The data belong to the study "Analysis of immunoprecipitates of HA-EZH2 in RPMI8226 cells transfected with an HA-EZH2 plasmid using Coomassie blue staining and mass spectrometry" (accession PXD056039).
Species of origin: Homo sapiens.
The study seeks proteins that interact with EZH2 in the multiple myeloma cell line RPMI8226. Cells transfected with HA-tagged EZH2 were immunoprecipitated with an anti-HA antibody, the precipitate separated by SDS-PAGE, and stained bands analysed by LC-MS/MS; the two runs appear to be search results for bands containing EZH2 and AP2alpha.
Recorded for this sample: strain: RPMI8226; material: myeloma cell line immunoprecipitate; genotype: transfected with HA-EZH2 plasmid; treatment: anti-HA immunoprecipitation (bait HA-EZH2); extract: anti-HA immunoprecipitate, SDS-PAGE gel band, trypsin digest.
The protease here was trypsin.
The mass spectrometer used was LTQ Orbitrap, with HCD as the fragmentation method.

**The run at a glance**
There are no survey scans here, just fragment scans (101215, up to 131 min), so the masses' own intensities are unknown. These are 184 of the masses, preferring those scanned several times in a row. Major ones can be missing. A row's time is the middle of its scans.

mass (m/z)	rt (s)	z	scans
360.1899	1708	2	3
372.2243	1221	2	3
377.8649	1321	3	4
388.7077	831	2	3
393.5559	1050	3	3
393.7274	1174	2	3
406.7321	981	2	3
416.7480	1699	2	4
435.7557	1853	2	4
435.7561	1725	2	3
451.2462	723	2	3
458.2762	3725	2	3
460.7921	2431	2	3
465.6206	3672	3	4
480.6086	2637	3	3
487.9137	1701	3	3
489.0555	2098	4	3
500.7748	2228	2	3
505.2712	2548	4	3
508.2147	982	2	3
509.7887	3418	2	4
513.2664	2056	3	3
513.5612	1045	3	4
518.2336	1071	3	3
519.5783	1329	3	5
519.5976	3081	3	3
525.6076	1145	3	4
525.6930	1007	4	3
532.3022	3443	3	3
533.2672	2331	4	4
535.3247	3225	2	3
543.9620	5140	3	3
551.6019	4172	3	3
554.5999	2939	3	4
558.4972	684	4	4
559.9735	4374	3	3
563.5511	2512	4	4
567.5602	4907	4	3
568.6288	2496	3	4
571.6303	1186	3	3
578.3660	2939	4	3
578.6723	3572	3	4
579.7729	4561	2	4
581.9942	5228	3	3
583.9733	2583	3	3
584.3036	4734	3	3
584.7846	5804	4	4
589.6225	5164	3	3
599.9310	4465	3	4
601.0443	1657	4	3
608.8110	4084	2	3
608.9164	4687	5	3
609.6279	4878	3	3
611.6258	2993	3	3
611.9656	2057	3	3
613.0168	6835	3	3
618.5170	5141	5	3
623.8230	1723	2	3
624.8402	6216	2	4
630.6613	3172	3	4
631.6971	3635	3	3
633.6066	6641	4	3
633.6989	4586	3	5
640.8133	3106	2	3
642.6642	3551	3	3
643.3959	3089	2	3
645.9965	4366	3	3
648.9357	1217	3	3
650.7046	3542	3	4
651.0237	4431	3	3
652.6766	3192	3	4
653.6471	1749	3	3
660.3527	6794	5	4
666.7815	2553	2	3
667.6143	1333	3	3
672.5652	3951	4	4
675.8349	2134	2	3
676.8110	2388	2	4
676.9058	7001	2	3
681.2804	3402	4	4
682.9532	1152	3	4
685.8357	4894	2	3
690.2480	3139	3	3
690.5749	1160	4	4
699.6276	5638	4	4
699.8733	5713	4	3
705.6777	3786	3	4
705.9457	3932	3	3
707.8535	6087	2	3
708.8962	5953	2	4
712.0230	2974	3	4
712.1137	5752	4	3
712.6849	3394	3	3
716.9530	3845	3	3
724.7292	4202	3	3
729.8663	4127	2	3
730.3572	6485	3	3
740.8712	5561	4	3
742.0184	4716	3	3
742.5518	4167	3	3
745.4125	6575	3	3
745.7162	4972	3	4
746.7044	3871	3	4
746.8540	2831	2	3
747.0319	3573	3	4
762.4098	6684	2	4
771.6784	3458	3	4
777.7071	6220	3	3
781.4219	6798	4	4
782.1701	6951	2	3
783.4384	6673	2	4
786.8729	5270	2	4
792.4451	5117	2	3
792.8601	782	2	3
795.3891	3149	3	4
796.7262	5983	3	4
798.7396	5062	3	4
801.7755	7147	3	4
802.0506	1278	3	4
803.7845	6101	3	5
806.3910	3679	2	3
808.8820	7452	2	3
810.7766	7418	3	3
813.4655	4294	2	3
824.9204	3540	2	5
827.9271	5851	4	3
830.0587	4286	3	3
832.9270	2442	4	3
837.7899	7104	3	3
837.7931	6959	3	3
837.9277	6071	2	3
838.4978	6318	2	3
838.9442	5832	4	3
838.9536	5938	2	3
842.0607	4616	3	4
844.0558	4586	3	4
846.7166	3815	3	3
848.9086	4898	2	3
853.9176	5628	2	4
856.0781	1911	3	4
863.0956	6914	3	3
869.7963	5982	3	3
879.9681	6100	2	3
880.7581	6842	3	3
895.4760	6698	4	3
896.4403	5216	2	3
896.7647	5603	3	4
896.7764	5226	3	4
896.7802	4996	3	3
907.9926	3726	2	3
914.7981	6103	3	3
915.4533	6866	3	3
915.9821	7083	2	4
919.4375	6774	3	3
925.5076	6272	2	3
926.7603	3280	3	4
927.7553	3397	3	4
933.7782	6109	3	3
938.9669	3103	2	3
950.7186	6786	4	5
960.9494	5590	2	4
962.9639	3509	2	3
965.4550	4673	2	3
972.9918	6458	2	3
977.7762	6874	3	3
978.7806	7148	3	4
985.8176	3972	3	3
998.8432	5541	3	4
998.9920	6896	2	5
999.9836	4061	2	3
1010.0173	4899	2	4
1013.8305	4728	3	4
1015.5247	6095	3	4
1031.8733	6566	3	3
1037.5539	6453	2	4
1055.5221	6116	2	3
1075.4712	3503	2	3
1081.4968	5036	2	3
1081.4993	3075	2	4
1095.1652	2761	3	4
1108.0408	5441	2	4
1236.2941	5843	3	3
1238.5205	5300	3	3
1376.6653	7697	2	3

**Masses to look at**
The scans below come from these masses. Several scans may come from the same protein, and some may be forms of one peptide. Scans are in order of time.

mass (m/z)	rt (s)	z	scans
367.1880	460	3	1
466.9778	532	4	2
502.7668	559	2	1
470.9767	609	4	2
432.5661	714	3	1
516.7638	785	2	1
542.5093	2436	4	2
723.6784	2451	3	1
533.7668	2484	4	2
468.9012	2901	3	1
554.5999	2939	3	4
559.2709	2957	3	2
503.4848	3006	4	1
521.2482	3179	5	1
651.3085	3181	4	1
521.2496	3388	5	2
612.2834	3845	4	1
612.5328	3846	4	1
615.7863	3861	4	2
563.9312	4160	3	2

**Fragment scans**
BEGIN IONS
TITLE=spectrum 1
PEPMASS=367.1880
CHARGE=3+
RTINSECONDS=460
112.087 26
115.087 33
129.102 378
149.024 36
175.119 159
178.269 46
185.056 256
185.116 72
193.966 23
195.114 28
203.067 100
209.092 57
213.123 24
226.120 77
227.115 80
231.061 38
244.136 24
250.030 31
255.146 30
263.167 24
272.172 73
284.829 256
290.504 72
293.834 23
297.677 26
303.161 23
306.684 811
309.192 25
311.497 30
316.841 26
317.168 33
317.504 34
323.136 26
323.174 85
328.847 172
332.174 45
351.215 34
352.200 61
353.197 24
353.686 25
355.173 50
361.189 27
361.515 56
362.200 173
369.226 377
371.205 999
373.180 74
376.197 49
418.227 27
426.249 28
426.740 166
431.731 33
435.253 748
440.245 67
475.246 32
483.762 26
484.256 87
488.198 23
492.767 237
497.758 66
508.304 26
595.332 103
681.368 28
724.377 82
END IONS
Annotated peaks: immonium R-NH3 = 112.087, y1 = 175.119, y3++ = 185.116, int PP = 195.114, a2 = 203.067, b2 = 231.061, y2-NH3 = 255.146, y4++ = 263.167, y2 = 272.172, y7+++ = 290.504, y5-H2O++ = 297.677, y5++ = 306.684, y8+++ = 328.847, y3-H2O = 351.215, y3-NH3 = 352.200, prec-H2O+++ = 361.189, prec-NH3+++ = 361.515, y6-H2O++ = 362.200, y3 = 369.226, y6++ = 371.205, y7-H2O++ = 426.249, y7-NH3++ = 426.740, y7++ = 435.253, y8-H2O++ = 483.762, y8-NH3++ = 484.256, b4 = 488.198, y8++ = 492.767, y4-NH3 = 508.304, y5-NH3 = 595.332, y6-NH3 = 724.377
Best candidate: DDKESRPPR
Certainty: 0.99

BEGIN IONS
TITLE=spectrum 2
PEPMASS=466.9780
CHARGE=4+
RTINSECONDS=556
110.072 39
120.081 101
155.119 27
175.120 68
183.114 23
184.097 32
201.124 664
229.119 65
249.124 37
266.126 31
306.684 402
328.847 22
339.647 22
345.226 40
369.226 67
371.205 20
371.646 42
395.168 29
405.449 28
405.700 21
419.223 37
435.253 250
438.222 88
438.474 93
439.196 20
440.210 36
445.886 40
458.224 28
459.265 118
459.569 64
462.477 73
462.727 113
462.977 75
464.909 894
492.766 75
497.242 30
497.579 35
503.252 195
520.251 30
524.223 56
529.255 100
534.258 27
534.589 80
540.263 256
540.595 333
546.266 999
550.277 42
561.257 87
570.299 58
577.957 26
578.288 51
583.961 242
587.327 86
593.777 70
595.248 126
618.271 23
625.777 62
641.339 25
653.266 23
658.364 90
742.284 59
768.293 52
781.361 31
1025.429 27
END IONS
Compared with scan 1, this peptide measures about 765.34 Da heavier. Shared peaks include that scan's y1, y3, y5++, y6++, y7++, y8++ and y8+++.
Annotated peaks: immonium H = 110.072, y1 = 175.120, a2 = 201.124, b2 = 229.119, y5++ = 306.684, y8+++ = 328.847, y3 = 369.226, y6++ = 371.205, y10+++ = 419.223, y7++ = 435.253, y14++++ = 438.222, y14++++ iso1 = 438.474, prec-H2O++++ = 462.477, prec-NH3++++ = 462.727, prec-NH3++++ iso1 = 462.977, y11+++ = 464.909, y8++ = 492.766, y12+++ = 503.252, int DHRD = 524.223, y13+++ = 546.266, y9++ = 550.277, y14+++ = 583.961, b10-H2O++ = 618.271
Best candidate: DLEDHRDDKESRPPR
Certainty: 0.99

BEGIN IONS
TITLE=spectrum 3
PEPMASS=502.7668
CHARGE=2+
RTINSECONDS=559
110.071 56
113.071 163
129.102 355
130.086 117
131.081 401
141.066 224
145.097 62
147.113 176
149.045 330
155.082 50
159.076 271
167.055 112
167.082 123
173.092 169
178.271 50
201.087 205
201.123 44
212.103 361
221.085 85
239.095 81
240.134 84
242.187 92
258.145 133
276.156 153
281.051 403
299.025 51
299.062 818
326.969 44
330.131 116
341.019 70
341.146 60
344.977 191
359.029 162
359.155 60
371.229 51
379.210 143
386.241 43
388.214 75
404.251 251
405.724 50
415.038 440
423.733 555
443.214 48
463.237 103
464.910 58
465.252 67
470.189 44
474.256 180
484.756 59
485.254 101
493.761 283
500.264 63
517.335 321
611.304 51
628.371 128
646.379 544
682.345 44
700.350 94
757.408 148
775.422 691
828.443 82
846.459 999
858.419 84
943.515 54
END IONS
Annotated peaks: y1-H2O = 129.102, y1-NH3 = 130.086, a2 = 131.081, b2-H2O = 141.066, int TA-CO = 145.097, y1 = 147.113, int TA-H2O = 155.082, b2 = 159.076, int TA = 173.092, int AE = 201.087, b3-H2O = 212.103, int LK = 242.187, y2-H2O = 258.145, y2 = 276.156, int AEE = 330.131, b4-H2O = 341.146, b4 = 359.155, int ELK = 371.229, y6-H2O++ = 379.210, y3-H2O = 386.241, y6++ = 388.214, y3 = 404.251, y7++ = 423.733, int AEEL = 443.214, y8-H2O++ = 465.252, b5-H2O = 470.189, y8++ = 474.256, prec-H2O++ = 493.761, y4 = 517.335, y5-H2O = 628.371, y5 = 646.379, y6-H2O = 757.408, y6 = 775.422, y7-H2O = 828.443, y7 = 846.459, b8 = 858.419
Best candidate: GTAEELKEK
Certainty: 0.99

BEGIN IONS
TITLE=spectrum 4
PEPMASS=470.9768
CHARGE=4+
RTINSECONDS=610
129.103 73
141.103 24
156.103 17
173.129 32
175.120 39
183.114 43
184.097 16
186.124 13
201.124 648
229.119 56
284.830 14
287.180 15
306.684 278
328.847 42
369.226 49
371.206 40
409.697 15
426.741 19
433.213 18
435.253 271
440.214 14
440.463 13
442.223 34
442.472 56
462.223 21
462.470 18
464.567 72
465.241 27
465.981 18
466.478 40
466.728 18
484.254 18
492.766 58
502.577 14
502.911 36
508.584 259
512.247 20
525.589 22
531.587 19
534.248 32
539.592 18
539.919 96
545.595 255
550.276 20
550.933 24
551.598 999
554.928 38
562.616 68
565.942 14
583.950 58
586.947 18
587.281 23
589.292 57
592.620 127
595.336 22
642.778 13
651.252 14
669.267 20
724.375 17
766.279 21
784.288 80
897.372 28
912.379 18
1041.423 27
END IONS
Compared with scan 2, the neutral mass is about 16.00 Da heavier. The peaks in common include scan 2's y1, y3, y5++, y6++, y7++, y8++, y8+++ and y9++. Moved by the same mass, divided by the ion's charge: scan 2's y12+++ to 508.584, y13+++ to 551.598, y14+++ to 589.292, y14++++ to 442.223.
Annotated peaks: y1 = 175.120, a2 = 201.124, b2 = 229.119, y5++ = 306.684, y8+++ = 328.847, y3 = 369.226, y6++ = 371.206, y7-NH3++ = 426.741, y7++ = 435.253, y14++++ = 442.223, y14++++ iso1 = 442.472, prec-H2O++++ = 466.478, prec-H2O++++ iso1 = 466.728, y8-NH3++ = 484.254, y8++ = 492.766, y12+++ = 508.584, y9++ = 550.276, y13+++ = 551.598, y14+++ = 589.292, y5-NH3 = 595.336, y6-NH3 = 724.375, b7 = 897.372
Best candidate: DLEDH(ox)RDDKESRPPR
Certainty: 0.70

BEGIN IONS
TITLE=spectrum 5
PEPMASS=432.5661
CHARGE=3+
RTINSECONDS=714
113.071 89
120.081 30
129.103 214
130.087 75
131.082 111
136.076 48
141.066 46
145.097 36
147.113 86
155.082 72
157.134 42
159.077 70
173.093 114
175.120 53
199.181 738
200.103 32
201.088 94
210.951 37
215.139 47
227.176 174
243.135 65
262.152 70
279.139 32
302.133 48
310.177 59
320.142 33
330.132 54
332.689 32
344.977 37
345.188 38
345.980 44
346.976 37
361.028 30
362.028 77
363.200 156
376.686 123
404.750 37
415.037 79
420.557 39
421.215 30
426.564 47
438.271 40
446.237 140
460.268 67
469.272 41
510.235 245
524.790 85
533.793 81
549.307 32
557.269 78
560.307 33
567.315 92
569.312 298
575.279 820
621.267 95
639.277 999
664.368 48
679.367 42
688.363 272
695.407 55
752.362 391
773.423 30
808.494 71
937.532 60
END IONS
Compared with scan 3, this peptide measures about 291.16 Da heavier. Recurring here: scan 3's b2 and y1. Shifted by that mass, divided by the ion's charge: scan 3's y2 to 567.315 (y4 here), y3 to 695.407 (y5 here), y4 to 808.494 (y6 here), y5 to 937.532 (y7 here), y6++ to 533.793 (y8++ here).
Annotated peaks: y1-H2O = 129.103, y1-NH3 = 130.087, a2 = 131.082, immonium Y = 136.076, b2-H2O = 141.066, y1 = 147.113, b2 = 159.077, int TAE = 302.133, y2 = 310.177, int AEE = 330.132, y6++ = 404.750, prec-H2O+++ = 426.564, y3 = 438.271, y7-H2O++ = 460.268, y7++ = 469.272, y8-H2O++ = 524.790, y8++ = 533.793, y4-H2O = 549.307, y9-H2O++ = 560.307, y4 = 567.315, y9++ = 569.312, y5 = 695.407, y6 = 808.494, y7 = 937.532
Best candidate: GTAEELKEKYK
Certainty: 0.99
Further peaks fit a co-eluting peptide: LLEM(ox)TSR/2 at m/z 433.23, with y1 = 175.120, b2 = 227.176, y2 = 262.152, y3 = 363.200, y4 = 510.235, y5 = 639.277, y6 = 752.362

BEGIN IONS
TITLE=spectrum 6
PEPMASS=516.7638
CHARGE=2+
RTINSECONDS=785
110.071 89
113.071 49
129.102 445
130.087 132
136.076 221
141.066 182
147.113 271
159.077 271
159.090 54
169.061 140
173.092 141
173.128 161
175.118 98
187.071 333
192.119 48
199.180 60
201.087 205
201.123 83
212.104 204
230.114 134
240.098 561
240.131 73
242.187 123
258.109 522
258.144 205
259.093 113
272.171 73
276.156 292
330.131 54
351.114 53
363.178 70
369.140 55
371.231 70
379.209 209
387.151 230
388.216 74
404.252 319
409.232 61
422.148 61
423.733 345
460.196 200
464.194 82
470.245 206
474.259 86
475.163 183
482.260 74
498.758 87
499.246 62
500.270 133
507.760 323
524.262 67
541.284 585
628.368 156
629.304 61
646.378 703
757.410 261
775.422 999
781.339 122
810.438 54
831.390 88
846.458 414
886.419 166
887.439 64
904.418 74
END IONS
Against scan 3, this peptide measures about 27.99 Da heavier. Recurring here: that scan's y2, y3, y5, y6, y6++, y7, y7++ and y8++. Moved by the same mass: that scan's b2 to 187.071, b4 to 387.151, b8 to 886.419.
Annotated peaks: y1-H2O = 129.102, y1-NH3 = 130.087, y1 = 147.113, a2 = 159.077, b2-H2O = 169.061, int TA = 173.092, b2 = 187.071, int AE = 201.087, a3 = 230.114, b3-H2O = 240.098, int LK = 242.187, b3 = 258.109, y2-H2O = 258.144, int EE = 259.093, y2 = 276.156, int AEE = 330.131, b4-H2O = 369.140, int ELK = 371.231, y6-H2O++ = 379.209, b4 = 387.151, y6++ = 388.216, y3 = 404.252, y7++ = 423.733, y8++ = 474.259, int EELK = 500.270, prec-H2O++ = 507.760, y5-H2O = 628.368, y5 = 646.378, y6-H2O = 757.410, y6 = 775.422, y7 = 846.458, b8 = 886.419
Best candidate: (fo)-GTAEELKEK
Certainty: 0.85

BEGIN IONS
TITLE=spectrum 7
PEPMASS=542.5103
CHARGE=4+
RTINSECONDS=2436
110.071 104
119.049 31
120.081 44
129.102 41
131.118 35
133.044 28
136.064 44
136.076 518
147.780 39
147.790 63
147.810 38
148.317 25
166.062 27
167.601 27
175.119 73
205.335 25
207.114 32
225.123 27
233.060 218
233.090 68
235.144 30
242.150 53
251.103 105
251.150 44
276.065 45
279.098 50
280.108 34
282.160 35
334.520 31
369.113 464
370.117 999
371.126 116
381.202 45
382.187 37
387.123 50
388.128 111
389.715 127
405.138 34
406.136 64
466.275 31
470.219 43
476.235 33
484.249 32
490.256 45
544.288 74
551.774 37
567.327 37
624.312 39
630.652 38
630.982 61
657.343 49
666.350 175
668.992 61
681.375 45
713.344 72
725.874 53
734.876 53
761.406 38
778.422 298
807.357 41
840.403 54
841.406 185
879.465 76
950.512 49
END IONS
Annotated peaks: immonium H = 110.071, immonium F = 120.081, immonium C(cam) = 133.044, immonium Y = 136.076, y1 = 175.119, a2 = 251.103, b2 = 279.098, y6-NH3++ = 381.202, int HPF = 382.187, y6++ = 389.715, y3 = 466.275, y12+++ = 490.256, y9++ = 544.288, y4 = 567.327, y11-H2O++ = 657.343, y11++ = 666.350, y5 = 681.375, y12-H2O++ = 725.874, y12++ = 734.876, y6-NH3 = 761.406, y6 = 778.422, y7 = 879.465, y8 = 950.512
Best candidate: YDC(cam)FLHPFHATPNTYKR
Certainty: 0.99

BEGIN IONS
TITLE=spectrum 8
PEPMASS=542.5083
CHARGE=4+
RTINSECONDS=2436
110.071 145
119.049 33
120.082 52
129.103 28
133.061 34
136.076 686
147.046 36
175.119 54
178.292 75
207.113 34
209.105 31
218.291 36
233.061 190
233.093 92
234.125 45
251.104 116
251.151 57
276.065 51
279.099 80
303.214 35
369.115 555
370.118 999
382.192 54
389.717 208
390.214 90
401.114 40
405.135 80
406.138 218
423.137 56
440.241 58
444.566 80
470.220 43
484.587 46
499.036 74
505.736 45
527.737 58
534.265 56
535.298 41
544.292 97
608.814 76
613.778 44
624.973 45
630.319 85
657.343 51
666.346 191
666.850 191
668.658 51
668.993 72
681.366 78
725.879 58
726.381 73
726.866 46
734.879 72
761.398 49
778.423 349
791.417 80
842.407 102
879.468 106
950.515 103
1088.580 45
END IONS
Same precursor as scan 7 and at about the same time. Recurring here: scan 7's y5, y6, y6++, y7, y8, y9++, y11++ and y12++.
Annotated peaks: immonium H = 110.071, immonium F = 120.082, immonium Y = 136.076, y1 = 175.119, int HA = 209.105, a2 = 251.104, int LH = 251.151, int DC(cam) = 276.065, b2 = 279.099, y2 = 303.214, y6++ = 389.717, int DC(cam)F = 423.137, y7++ = 440.241, y11+++ = 444.566, y9++ = 544.292, y10-H2O++ = 608.814, y15+++ = 630.319, y11-H2O++ = 657.343, y11++ = 666.346, y11++ iso1 = 666.850, y16+++ = 668.658, y16+++ iso1 = 668.993, y5 = 681.366, y12-H2O++ = 725.879, y12-H2O++ iso1 = 726.381, y12++ = 734.879, y6-NH3 = 761.398, y6 = 778.423, y13++ = 791.417, y7 = 879.468, y8 = 950.515
Best candidate: YDC(cam)FLHPFHATPNTYKR
Certainty: 0.99

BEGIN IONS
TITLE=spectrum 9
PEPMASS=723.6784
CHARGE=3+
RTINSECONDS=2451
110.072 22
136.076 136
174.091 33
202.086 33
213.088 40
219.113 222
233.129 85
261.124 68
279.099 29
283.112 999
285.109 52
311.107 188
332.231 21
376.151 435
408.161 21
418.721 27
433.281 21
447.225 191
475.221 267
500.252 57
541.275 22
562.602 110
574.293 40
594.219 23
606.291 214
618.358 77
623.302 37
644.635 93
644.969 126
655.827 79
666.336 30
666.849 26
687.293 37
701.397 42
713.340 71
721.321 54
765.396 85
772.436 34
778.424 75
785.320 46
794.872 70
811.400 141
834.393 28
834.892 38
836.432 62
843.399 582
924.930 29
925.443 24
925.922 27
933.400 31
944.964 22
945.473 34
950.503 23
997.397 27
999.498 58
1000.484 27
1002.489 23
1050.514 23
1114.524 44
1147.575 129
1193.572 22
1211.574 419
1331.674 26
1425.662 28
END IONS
Annotated peaks: immonium H = 110.072, immonium Y = 136.076, b2 = 279.099, y11++ = 666.336, y6 = 778.424, b7 = 933.400, y15++ = 944.964, y15++ iso1 = 945.473, y8 = 950.503, y16++ = 1002.489, y11 = 1331.674
Best candidate: YDC(cam)FLHPFHATPNTYKR via the M+2 peak
Certainty: 0.35

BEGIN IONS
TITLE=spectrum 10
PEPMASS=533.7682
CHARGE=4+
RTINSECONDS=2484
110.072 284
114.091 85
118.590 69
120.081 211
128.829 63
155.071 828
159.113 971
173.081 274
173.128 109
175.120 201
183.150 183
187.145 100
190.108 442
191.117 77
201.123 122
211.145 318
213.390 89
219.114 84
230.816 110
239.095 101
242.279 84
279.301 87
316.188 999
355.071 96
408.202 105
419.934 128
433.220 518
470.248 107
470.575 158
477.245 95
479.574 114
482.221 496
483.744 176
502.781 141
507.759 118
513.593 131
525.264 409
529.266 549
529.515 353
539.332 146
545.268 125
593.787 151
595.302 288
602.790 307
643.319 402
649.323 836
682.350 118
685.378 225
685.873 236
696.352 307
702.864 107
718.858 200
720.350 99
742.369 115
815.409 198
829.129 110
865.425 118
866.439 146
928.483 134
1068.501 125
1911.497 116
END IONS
Annotated peaks: immonium H = 110.072, immonium F = 120.081, a2 = 159.113, int SL-CO = 173.128, y1 = 175.120, int SL = 201.123, b7++ = 408.202, b12+++ = 479.574, y3 = 482.221, prec-H2O++++ = 529.266, prec-NH3++++ = 529.515, y9-H2O++ = 593.787, y4 = 595.302, y9++ = 602.790, y15+++ = 649.323, y16+++ = 682.350, y5 = 696.352, b12++ = 718.858, b7 = 815.409, b8 = 928.483
Best candidate: SVQREQSLHSFHTLFC(cam)R
Certainty: 0.99

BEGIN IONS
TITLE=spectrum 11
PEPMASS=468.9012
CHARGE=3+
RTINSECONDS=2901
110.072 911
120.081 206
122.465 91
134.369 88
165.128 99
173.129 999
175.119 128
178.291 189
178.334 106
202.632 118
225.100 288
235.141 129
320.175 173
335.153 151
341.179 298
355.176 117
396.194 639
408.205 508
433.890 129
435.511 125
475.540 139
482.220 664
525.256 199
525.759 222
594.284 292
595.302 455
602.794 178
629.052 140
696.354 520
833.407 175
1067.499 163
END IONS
Against scan 10, the neutral mass is about 727.36 Da lighter. The peaks in common include that scan's y1, y3, y4, y5 and y9++. Moved by the same mass, divided by the ion's charge: that scan's b12++ to 355.176 (b6++ here).
Annotated peaks: immonium H = 110.072, immonium F = 120.081, a2 = 173.129, y1 = 175.119, int HS = 225.100, b3-H2O = 320.175, y2 = 335.153, b6++ = 355.176, y6-H2O++ = 408.205, y3 = 482.220, y8-H2O++ = 525.256, y8-H2O++ iso1 = 525.759, y9-NH3++ = 594.284, y4 = 595.302, y9++ = 602.794, y5 = 696.354, y6 = 833.407, y8 = 1067.499
Best candidate: SLHSFHTLFC(cam)R
Certainty: 0.99

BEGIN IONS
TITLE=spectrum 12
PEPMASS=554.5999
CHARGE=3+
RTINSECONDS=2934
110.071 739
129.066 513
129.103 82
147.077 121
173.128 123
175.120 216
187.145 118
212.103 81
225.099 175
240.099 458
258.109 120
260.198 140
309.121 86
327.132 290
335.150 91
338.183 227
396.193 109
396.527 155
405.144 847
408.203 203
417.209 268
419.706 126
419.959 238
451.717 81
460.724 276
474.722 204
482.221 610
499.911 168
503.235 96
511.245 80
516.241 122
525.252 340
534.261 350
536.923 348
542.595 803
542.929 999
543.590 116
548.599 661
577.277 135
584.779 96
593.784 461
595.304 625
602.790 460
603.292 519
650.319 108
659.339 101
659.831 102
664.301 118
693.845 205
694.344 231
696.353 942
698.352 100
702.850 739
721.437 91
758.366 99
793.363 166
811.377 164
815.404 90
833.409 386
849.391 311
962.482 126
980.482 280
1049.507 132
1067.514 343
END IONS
Relative to scan 11, this peptide measures about 257.10 Da heavier. The peaks in common include that scan's y1, y2, y3, y4, y5, y6, y8 and y9++.
Annotated peaks: immonium H = 110.071, y1 = 175.120, int HS = 225.099, b2-H2O = 240.099, b2 = 258.109, b3-H2O = 327.132, y2 = 335.150, int SLH = 338.183, y6-H2O++ = 408.203, y6++ = 417.209, b8-H2O++ = 474.722, y3 = 482.221, b9-H2O++ = 525.252, y8++ = 534.261, prec-H2O+++ = 548.599, b5-H2O = 577.277, y9-H2O++ = 593.784, y4 = 595.304, y9++ = 602.790, y9++ iso1 = 603.292, b6-H2O = 664.301, y11-H2O++ = 693.845, y11-H2O++ iso1 = 694.344, y5 = 696.353, y11++ = 702.850, y12-NH3++ = 758.366, b7-H2O = 811.377, y6-H2O = 815.404, y6 = 833.409, y7 = 980.482, y8-H2O = 1049.507, y8 = 1067.514
Best candidate: EQSLHSFHTLFC(cam)R
Certainty: 0.99

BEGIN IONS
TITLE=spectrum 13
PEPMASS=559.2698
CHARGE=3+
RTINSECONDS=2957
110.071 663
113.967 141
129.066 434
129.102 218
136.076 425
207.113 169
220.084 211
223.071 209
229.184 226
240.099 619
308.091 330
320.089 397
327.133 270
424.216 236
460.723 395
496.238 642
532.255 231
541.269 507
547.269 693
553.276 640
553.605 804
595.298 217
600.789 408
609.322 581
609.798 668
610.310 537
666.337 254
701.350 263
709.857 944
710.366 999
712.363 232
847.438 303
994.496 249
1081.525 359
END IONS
Relative to scan 12, the neutral mass is about 14.01 Da heavier. Shifted by that mass, divided by the ion's charge: that scan's y3 to 496.238, y4 to 609.322, y5 to 710.366, y6 to 847.438, y6++ to 424.216.
Annotated peaks: immonium H = 110.071, b2-H2O = 240.099, b3-H2O = 327.133, y6++ = 424.216, y3 = 496.238, y8-H2O++ = 532.255, y8++ = 541.269, prec-H2O+++ = 553.276, prec-NH3+++ = 553.605, y9-H2O++ = 600.789, y4 = 609.322, y9++ = 609.798, y10++ = 666.337, y11-NH3++ = 701.350, y11++ = 709.857, y5 = 710.366, y6 = 847.438, y7 = 994.496, y8 = 1081.525
Best candidate: EQSLHSFHTLFC(cam)R(me)
Certainty: 0.85

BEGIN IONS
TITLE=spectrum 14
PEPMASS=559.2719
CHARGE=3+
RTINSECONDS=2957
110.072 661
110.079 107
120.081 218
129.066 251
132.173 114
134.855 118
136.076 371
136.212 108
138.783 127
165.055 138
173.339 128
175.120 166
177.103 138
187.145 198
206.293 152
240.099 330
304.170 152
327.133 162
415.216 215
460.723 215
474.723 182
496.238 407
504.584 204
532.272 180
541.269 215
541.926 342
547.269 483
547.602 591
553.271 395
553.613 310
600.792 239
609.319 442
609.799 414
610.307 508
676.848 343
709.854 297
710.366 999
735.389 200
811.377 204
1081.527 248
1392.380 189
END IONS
Compared with scan 12, this peptide measures about 14.02 Da heavier. Shared peaks include scan 12's y1. Moved by the same mass, divided by the ion's charge: scan 12's y3 to 496.238, y4 to 609.319, y5 to 710.366, y8 to 1081.527, y8++ to 541.269.
Annotated peaks: immonium H = 110.072, immonium F = 120.081, y1 = 175.120, b2-H2O = 240.099, b3-H2O = 327.133, y6-H2O++ = 415.216, b8-H2O++ = 474.723, y3 = 496.238, y8++ = 541.269, prec-H2O+++ = 553.271, y9-H2O++ = 600.792, y4 = 609.319, y9++ = 609.799, y11++ = 709.854, y5 = 710.366, b7-H2O = 811.377, y8 = 1081.527
Best candidate: EQSLHSFHTLFC(pam)R
Certainty: 0.75

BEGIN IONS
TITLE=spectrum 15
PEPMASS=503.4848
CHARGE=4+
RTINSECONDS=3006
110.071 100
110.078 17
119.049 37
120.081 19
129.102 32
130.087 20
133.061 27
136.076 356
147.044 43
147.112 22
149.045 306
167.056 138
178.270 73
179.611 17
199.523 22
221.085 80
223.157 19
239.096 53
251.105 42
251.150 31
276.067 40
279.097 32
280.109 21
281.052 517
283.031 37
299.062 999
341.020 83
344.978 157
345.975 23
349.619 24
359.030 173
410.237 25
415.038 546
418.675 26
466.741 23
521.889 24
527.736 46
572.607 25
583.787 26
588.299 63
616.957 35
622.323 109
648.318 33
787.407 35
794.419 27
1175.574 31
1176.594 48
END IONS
Compared with scan 8, this peptide measures about 156.09 Da lighter. Shared peaks include that scan's b2. Shifted by that mass, divided by the ion's charge: that scan's y6 to 622.323 (y5 here), y8 to 794.419 (y7 here), y11++ to 588.299 (y10++ here).
Annotated peaks: immonium H = 110.071, immonium F = 120.081, y1-H2O = 129.102, y1-NH3 = 130.087, immonium Y = 136.076, y1 = 147.112, a2 = 251.105, b2 = 279.097, b6++ = 418.675, y10++ = 588.299, y5 = 622.323, y11-NH3++ = 648.318, y7 = 794.419, y10 = 1175.574
Best candidate: YDC(cam)FLHPFHATPNTYK
Certainty: 0.90

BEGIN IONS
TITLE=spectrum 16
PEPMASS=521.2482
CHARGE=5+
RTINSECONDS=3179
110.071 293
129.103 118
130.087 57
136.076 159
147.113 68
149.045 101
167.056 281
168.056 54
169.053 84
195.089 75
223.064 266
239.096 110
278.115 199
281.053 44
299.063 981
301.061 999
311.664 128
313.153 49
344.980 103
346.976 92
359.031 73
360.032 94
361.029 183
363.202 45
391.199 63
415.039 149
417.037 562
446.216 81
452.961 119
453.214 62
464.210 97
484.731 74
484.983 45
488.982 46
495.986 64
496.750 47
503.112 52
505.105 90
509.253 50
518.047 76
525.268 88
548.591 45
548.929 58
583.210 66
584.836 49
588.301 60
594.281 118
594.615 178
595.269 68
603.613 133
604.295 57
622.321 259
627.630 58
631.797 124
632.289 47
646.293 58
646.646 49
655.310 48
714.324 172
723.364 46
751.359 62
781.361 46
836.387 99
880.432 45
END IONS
Compared with scan 15, this peptide measures about 591.29 Da heavier. Recurring here: scan 15's y1, y5 and y10++. Shifted by that mass, divided by the ion's charge: that scan's b6++ to 714.324 (b10++ here).
Annotated peaks: immonium H = 110.071, y1-H2O = 129.103, y1-NH3 = 130.087, immonium Y = 136.076, y1 = 147.113, y5++ = 311.664, b3 = 464.210, y4 = 525.268, y10++ = 588.301, b13+++ = 603.613, y5 = 622.321, b10++ = 714.324, y6 = 723.364, b12++ = 836.387
Best candidate: RC(cam)FKYDC(cam)FLHPFHATPNTYK
Certainty: 0.90

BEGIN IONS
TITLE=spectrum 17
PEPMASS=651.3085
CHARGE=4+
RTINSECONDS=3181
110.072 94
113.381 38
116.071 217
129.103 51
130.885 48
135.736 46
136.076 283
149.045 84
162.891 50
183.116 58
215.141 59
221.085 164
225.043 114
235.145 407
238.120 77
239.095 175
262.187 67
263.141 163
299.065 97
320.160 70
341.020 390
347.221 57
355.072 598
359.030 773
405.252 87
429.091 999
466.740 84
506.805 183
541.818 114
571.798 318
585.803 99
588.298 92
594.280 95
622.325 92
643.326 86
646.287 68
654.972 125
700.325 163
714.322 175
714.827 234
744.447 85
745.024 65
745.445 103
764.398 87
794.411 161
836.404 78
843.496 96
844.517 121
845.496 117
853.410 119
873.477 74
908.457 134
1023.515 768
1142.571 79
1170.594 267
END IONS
The same neutral mass as scan 16, in a different charge state and at about the same time. Shared peaks include that scan's b10++, b12++, y5 and y10++.
Annotated peaks: immonium H = 110.072, y1-H2O = 129.103, immonium Y = 136.076, y4++ = 263.141, y10++ = 588.298, y5 = 622.325, b10++ = 714.322, b10++ iso1 = 714.827, y7 = 794.411, b12++ = 836.404
Best candidate: RC(cam)FKYDC(cam)FLHPFHATPNTYK
Certainty: 0.60

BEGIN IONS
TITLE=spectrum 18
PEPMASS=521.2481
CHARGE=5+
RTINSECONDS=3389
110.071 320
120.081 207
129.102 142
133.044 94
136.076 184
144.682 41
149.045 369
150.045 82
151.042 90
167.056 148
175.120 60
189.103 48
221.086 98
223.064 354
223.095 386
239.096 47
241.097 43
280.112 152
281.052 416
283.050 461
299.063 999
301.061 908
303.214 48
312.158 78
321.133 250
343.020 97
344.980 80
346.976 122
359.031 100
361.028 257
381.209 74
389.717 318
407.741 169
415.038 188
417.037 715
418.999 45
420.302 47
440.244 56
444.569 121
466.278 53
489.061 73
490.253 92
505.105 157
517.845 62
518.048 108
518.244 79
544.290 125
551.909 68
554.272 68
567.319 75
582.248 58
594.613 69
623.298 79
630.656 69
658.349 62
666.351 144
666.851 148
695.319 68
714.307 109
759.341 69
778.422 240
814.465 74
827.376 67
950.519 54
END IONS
Relative to scan 7, the neutral mass is about 435.19 Da heavier. Recurring here: that scan's y3, y4, y6, y6++, y8, y9++, y11++ and y12+++. Shifted by that mass: scan 7's b2 to 714.307 (b5 here).
Annotated peaks: immonium H = 110.071, immonium F = 120.081, a1 = 133.044, immonium Y = 136.076, y1 = 175.120, a2 = 280.112, y2 = 303.214, y6-NH3++ = 381.209, y6++ = 389.717, y7++ = 440.244, y11+++ = 444.569, y3 = 466.278, y12+++ = 490.253, prec-NH3^5 = 517.845, prec-NH3^5 iso1 = 518.048, prec-NH3^5 iso2 = 518.244, y9++ = 544.290, int PFHAT = 554.272, y4 = 567.319, b4-NH3 = 582.248, y11++ = 666.351, y11++ iso1 = 666.851, b5 = 714.307, y6 = 778.422, y8 = 950.519
Best candidate: C(cam)FKYDC(cam)FLHPFHATPNTYKR
Certainty: 0.99

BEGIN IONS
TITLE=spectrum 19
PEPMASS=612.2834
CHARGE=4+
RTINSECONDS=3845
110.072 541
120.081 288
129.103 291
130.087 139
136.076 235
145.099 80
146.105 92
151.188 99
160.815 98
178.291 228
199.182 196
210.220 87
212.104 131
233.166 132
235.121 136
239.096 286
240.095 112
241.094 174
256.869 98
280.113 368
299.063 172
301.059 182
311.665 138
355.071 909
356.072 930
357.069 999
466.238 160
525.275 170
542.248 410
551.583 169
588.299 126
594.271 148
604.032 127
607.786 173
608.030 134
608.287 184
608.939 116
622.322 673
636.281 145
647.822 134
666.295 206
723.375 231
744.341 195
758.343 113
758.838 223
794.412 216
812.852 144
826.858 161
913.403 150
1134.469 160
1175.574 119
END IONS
Relative to scan 18, this peptide measures about 156.10 Da lighter. Shifted by that mass, divided by the ion's charge: scan 18's y6 to 622.322 (y5 here), y6++ to 311.665 (y5++ here), y8 to 794.412 (y7 here), y9++ to 466.238 (y8++ here), y11++ to 588.299 (y10++ here).
Annotated peaks: immonium H = 110.072, immonium F = 120.081, y1-H2O = 129.103, y1-NH3 = 130.087, immonium Y = 136.076, a2 = 280.113, y5++ = 311.665, y8++ = 466.238, y4 = 525.275, b12+++ = 551.583, y10++ = 588.299, prec-H2O++++ = 607.786, prec-NH3++++ = 608.030, prec-NH3++++ iso1 = 608.287, b14+++ = 608.939, y5 = 622.322, b9++ = 636.281, y11-H2O++ = 647.822, y6 = 723.375, b11++ = 758.343, y7 = 794.412, b12++ = 826.858, b8 = 1134.469, y10 = 1175.574
Best candidate: C(cam)FKYDC(cam)FLHPFHATPNTYK
Certainty: 0.90

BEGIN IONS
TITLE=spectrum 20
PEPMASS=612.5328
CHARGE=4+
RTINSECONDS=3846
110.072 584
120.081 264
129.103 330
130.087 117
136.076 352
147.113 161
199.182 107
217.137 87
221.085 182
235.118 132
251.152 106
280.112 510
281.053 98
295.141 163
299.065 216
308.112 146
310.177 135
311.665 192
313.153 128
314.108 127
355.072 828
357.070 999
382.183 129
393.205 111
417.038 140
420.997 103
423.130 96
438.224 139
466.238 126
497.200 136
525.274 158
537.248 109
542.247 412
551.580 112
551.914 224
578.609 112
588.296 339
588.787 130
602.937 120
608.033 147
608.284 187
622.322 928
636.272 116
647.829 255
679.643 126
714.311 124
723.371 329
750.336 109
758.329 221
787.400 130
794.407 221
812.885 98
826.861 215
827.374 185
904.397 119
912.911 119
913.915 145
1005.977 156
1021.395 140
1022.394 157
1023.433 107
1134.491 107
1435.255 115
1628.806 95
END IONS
Annotated peaks: immonium H = 110.072, immonium F = 120.081, y1-H2O = 129.103, y1-NH3 = 130.087, immonium Y = 136.076, y1 = 147.113, int HP = 235.118, int LH = 251.152, a2 = 280.112, int TPN-H2O = 295.141, b2 = 308.112, y2 = 310.177, y5++ = 311.665, int TPN = 313.153, y3-H2O = 393.205, y11+++ = 438.224, y8++ = 466.238, y4 = 525.274, b12+++ = 551.580, b12+++ iso1 = 551.914, y10++ = 588.296, prec-NH3++++ = 608.033, prec-NH3++++ iso1 = 608.284, y5 = 622.322, b9++ = 636.272, y11-H2O++ = 647.829, y6 = 723.371, b11++ = 758.329, y7 = 794.407, b12++ = 826.861, b14-NH3++ = 904.397, b14++ = 912.911, y16++ = 1005.977, b7 = 1021.395, b7 iso1 = 1022.394, b8 = 1134.491
Best candidate: C(cam)FKYDC(cam)FLHPFHATPNTYK via the M+1 peak
Certainty: 0.99

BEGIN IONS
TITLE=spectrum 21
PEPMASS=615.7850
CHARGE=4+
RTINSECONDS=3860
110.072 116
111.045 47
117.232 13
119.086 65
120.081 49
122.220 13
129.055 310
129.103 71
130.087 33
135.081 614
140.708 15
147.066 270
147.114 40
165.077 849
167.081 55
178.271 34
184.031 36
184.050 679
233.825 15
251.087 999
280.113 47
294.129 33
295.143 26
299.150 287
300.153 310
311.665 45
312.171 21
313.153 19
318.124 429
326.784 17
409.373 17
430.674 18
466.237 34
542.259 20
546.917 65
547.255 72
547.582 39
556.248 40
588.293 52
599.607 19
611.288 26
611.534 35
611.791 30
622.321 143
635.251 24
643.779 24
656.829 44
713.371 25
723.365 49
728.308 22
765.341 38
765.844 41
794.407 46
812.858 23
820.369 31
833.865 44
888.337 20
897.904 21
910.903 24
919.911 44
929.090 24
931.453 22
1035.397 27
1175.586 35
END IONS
Annotated peaks: no assignments
Best candidate: none found

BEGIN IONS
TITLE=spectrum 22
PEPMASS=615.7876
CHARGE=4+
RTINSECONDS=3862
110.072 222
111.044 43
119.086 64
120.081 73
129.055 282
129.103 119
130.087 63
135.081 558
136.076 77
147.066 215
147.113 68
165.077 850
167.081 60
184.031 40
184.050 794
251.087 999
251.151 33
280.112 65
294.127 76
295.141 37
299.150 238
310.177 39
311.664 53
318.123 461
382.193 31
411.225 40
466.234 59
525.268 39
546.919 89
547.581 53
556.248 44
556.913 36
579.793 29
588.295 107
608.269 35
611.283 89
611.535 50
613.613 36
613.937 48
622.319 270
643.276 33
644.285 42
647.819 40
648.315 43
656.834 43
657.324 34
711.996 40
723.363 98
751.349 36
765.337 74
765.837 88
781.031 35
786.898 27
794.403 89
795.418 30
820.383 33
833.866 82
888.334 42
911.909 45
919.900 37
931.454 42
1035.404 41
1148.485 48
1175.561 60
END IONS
Annotated peaks: no assignments
Best candidate: unknown

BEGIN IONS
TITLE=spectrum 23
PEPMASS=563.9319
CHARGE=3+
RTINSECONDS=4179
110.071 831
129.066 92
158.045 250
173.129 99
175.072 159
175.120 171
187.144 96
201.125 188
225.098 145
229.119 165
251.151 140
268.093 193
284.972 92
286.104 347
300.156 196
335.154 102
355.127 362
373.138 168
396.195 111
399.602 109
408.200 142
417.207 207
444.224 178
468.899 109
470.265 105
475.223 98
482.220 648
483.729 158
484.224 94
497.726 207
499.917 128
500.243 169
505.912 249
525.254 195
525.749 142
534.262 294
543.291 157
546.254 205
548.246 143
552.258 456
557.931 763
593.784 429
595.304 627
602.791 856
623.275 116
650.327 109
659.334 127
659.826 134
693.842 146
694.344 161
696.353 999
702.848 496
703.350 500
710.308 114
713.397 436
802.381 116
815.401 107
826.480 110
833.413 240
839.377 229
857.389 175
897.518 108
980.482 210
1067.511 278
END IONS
Compared with scan 12, this peptide measures about 28.00 Da heavier. Recurring here: that scan's y5, y6, y6++, y7, y8, y8++, y9++ and y11++. Moved by the same mass: that scan's b2 to 286.104.
Annotated peaks: immonium H = 110.071, b1 = 158.045, int SL-CO = 173.129, y1 = 175.120, int SL = 201.125, int HS = 225.098, int LH = 251.151, b2-H2O = 268.093, b2 = 286.104, y2 = 335.154, b3-H2O = 355.127, b3 = 373.138, y6-H2O++ = 408.200, y6++ = 417.207, y11+++ = 468.899, y3 = 482.220, b8++ = 497.726, y8-H2O++ = 525.254, y8-NH3++ = 525.749, y8++ = 534.262, b9++ = 548.246, prec-H2O+++ = 557.931, y9-H2O++ = 593.784, y4 = 595.304, y9++ = 602.791, b5 = 623.275, y10-H2O++ = 650.327, y10++ = 659.334, y11-H2O++ = 693.842, y11-NH3++ = 694.344, y5 = 696.353, y11++ = 702.848, y11++ iso1 = 703.350, b6 = 710.308, y6-H2O = 815.401, y6 = 833.413, b7-H2O = 839.377, b7 = 857.389, y7 = 980.482, y8 = 1067.511
Best candidate: (fo)-EQSLHSFHTLFC(cam)R
Certainty: 0.90

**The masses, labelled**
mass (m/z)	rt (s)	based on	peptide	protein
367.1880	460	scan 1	DDKESRPPR	EZH2
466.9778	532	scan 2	DLEDHRDDKESRPPR	EZH2
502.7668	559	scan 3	GTAEELKEK	EZH2
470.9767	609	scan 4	DLEDH(ox)RDDKESRPPR (uncertain)	EZH2, if the peptide is right
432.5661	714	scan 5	GTAEELKEKYK	EZH2
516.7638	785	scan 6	(fo)-GTAEELKEK	EZH2
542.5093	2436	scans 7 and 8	YDC(cam)FLHPFHATPNTYKR	EZH2
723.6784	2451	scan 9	YDC(cam)FLHPFHATPNTYKR via the M+2 peak (only a guess)	EZH2, if the peptide is right
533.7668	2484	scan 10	SVQREQSLHSFHTLFC(cam)R	EZH2 (or a close relative)
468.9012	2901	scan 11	SLHSFHTLFC(cam)R	EZH2 (or a close relative)
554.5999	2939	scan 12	EQSLHSFHTLFC(cam)R	EZH2 (or a close relative)
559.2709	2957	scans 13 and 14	EQSLHSFHTLFC(cam)R(me)	EZH2 (or a close relative)
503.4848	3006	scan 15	YDC(cam)FLHPFHATPNTYK	EZH2
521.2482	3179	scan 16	RC(cam)FKYDC(cam)FLHPFHATPNTYK	EZH2
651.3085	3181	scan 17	RC(cam)FKYDC(cam)FLHPFHATPNTYK (uncertain)	EZH2, if the peptide is right
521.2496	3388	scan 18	C(cam)FKYDC(cam)FLHPFHATPNTYKR	EZH2
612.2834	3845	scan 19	C(cam)FKYDC(cam)FLHPFHATPNTYK	EZH2
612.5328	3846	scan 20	C(cam)FKYDC(cam)FLHPFHATPNTYK via the M+1 peak	EZH2
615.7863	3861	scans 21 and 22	unlabelled	-
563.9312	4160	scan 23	(fo)-EQSLHSFHTLFC(cam)R	EZH2 (or a close relative)

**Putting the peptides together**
- Scans 1, 2, 3, 5, 6, 7, 8, 10, 11, 12, 13, 15, 16, 18, 19, 20 and 23: 12 peptides of Histone-lysine N-methyltransferase EZH2 (EZH2, Q15910). These scans cover residues 202-216, 235-245 and 271-308 of its 746 residues. 3 of the peptides could also come from a close relative. Scans 4, 9, 14 and 17 may belong here too.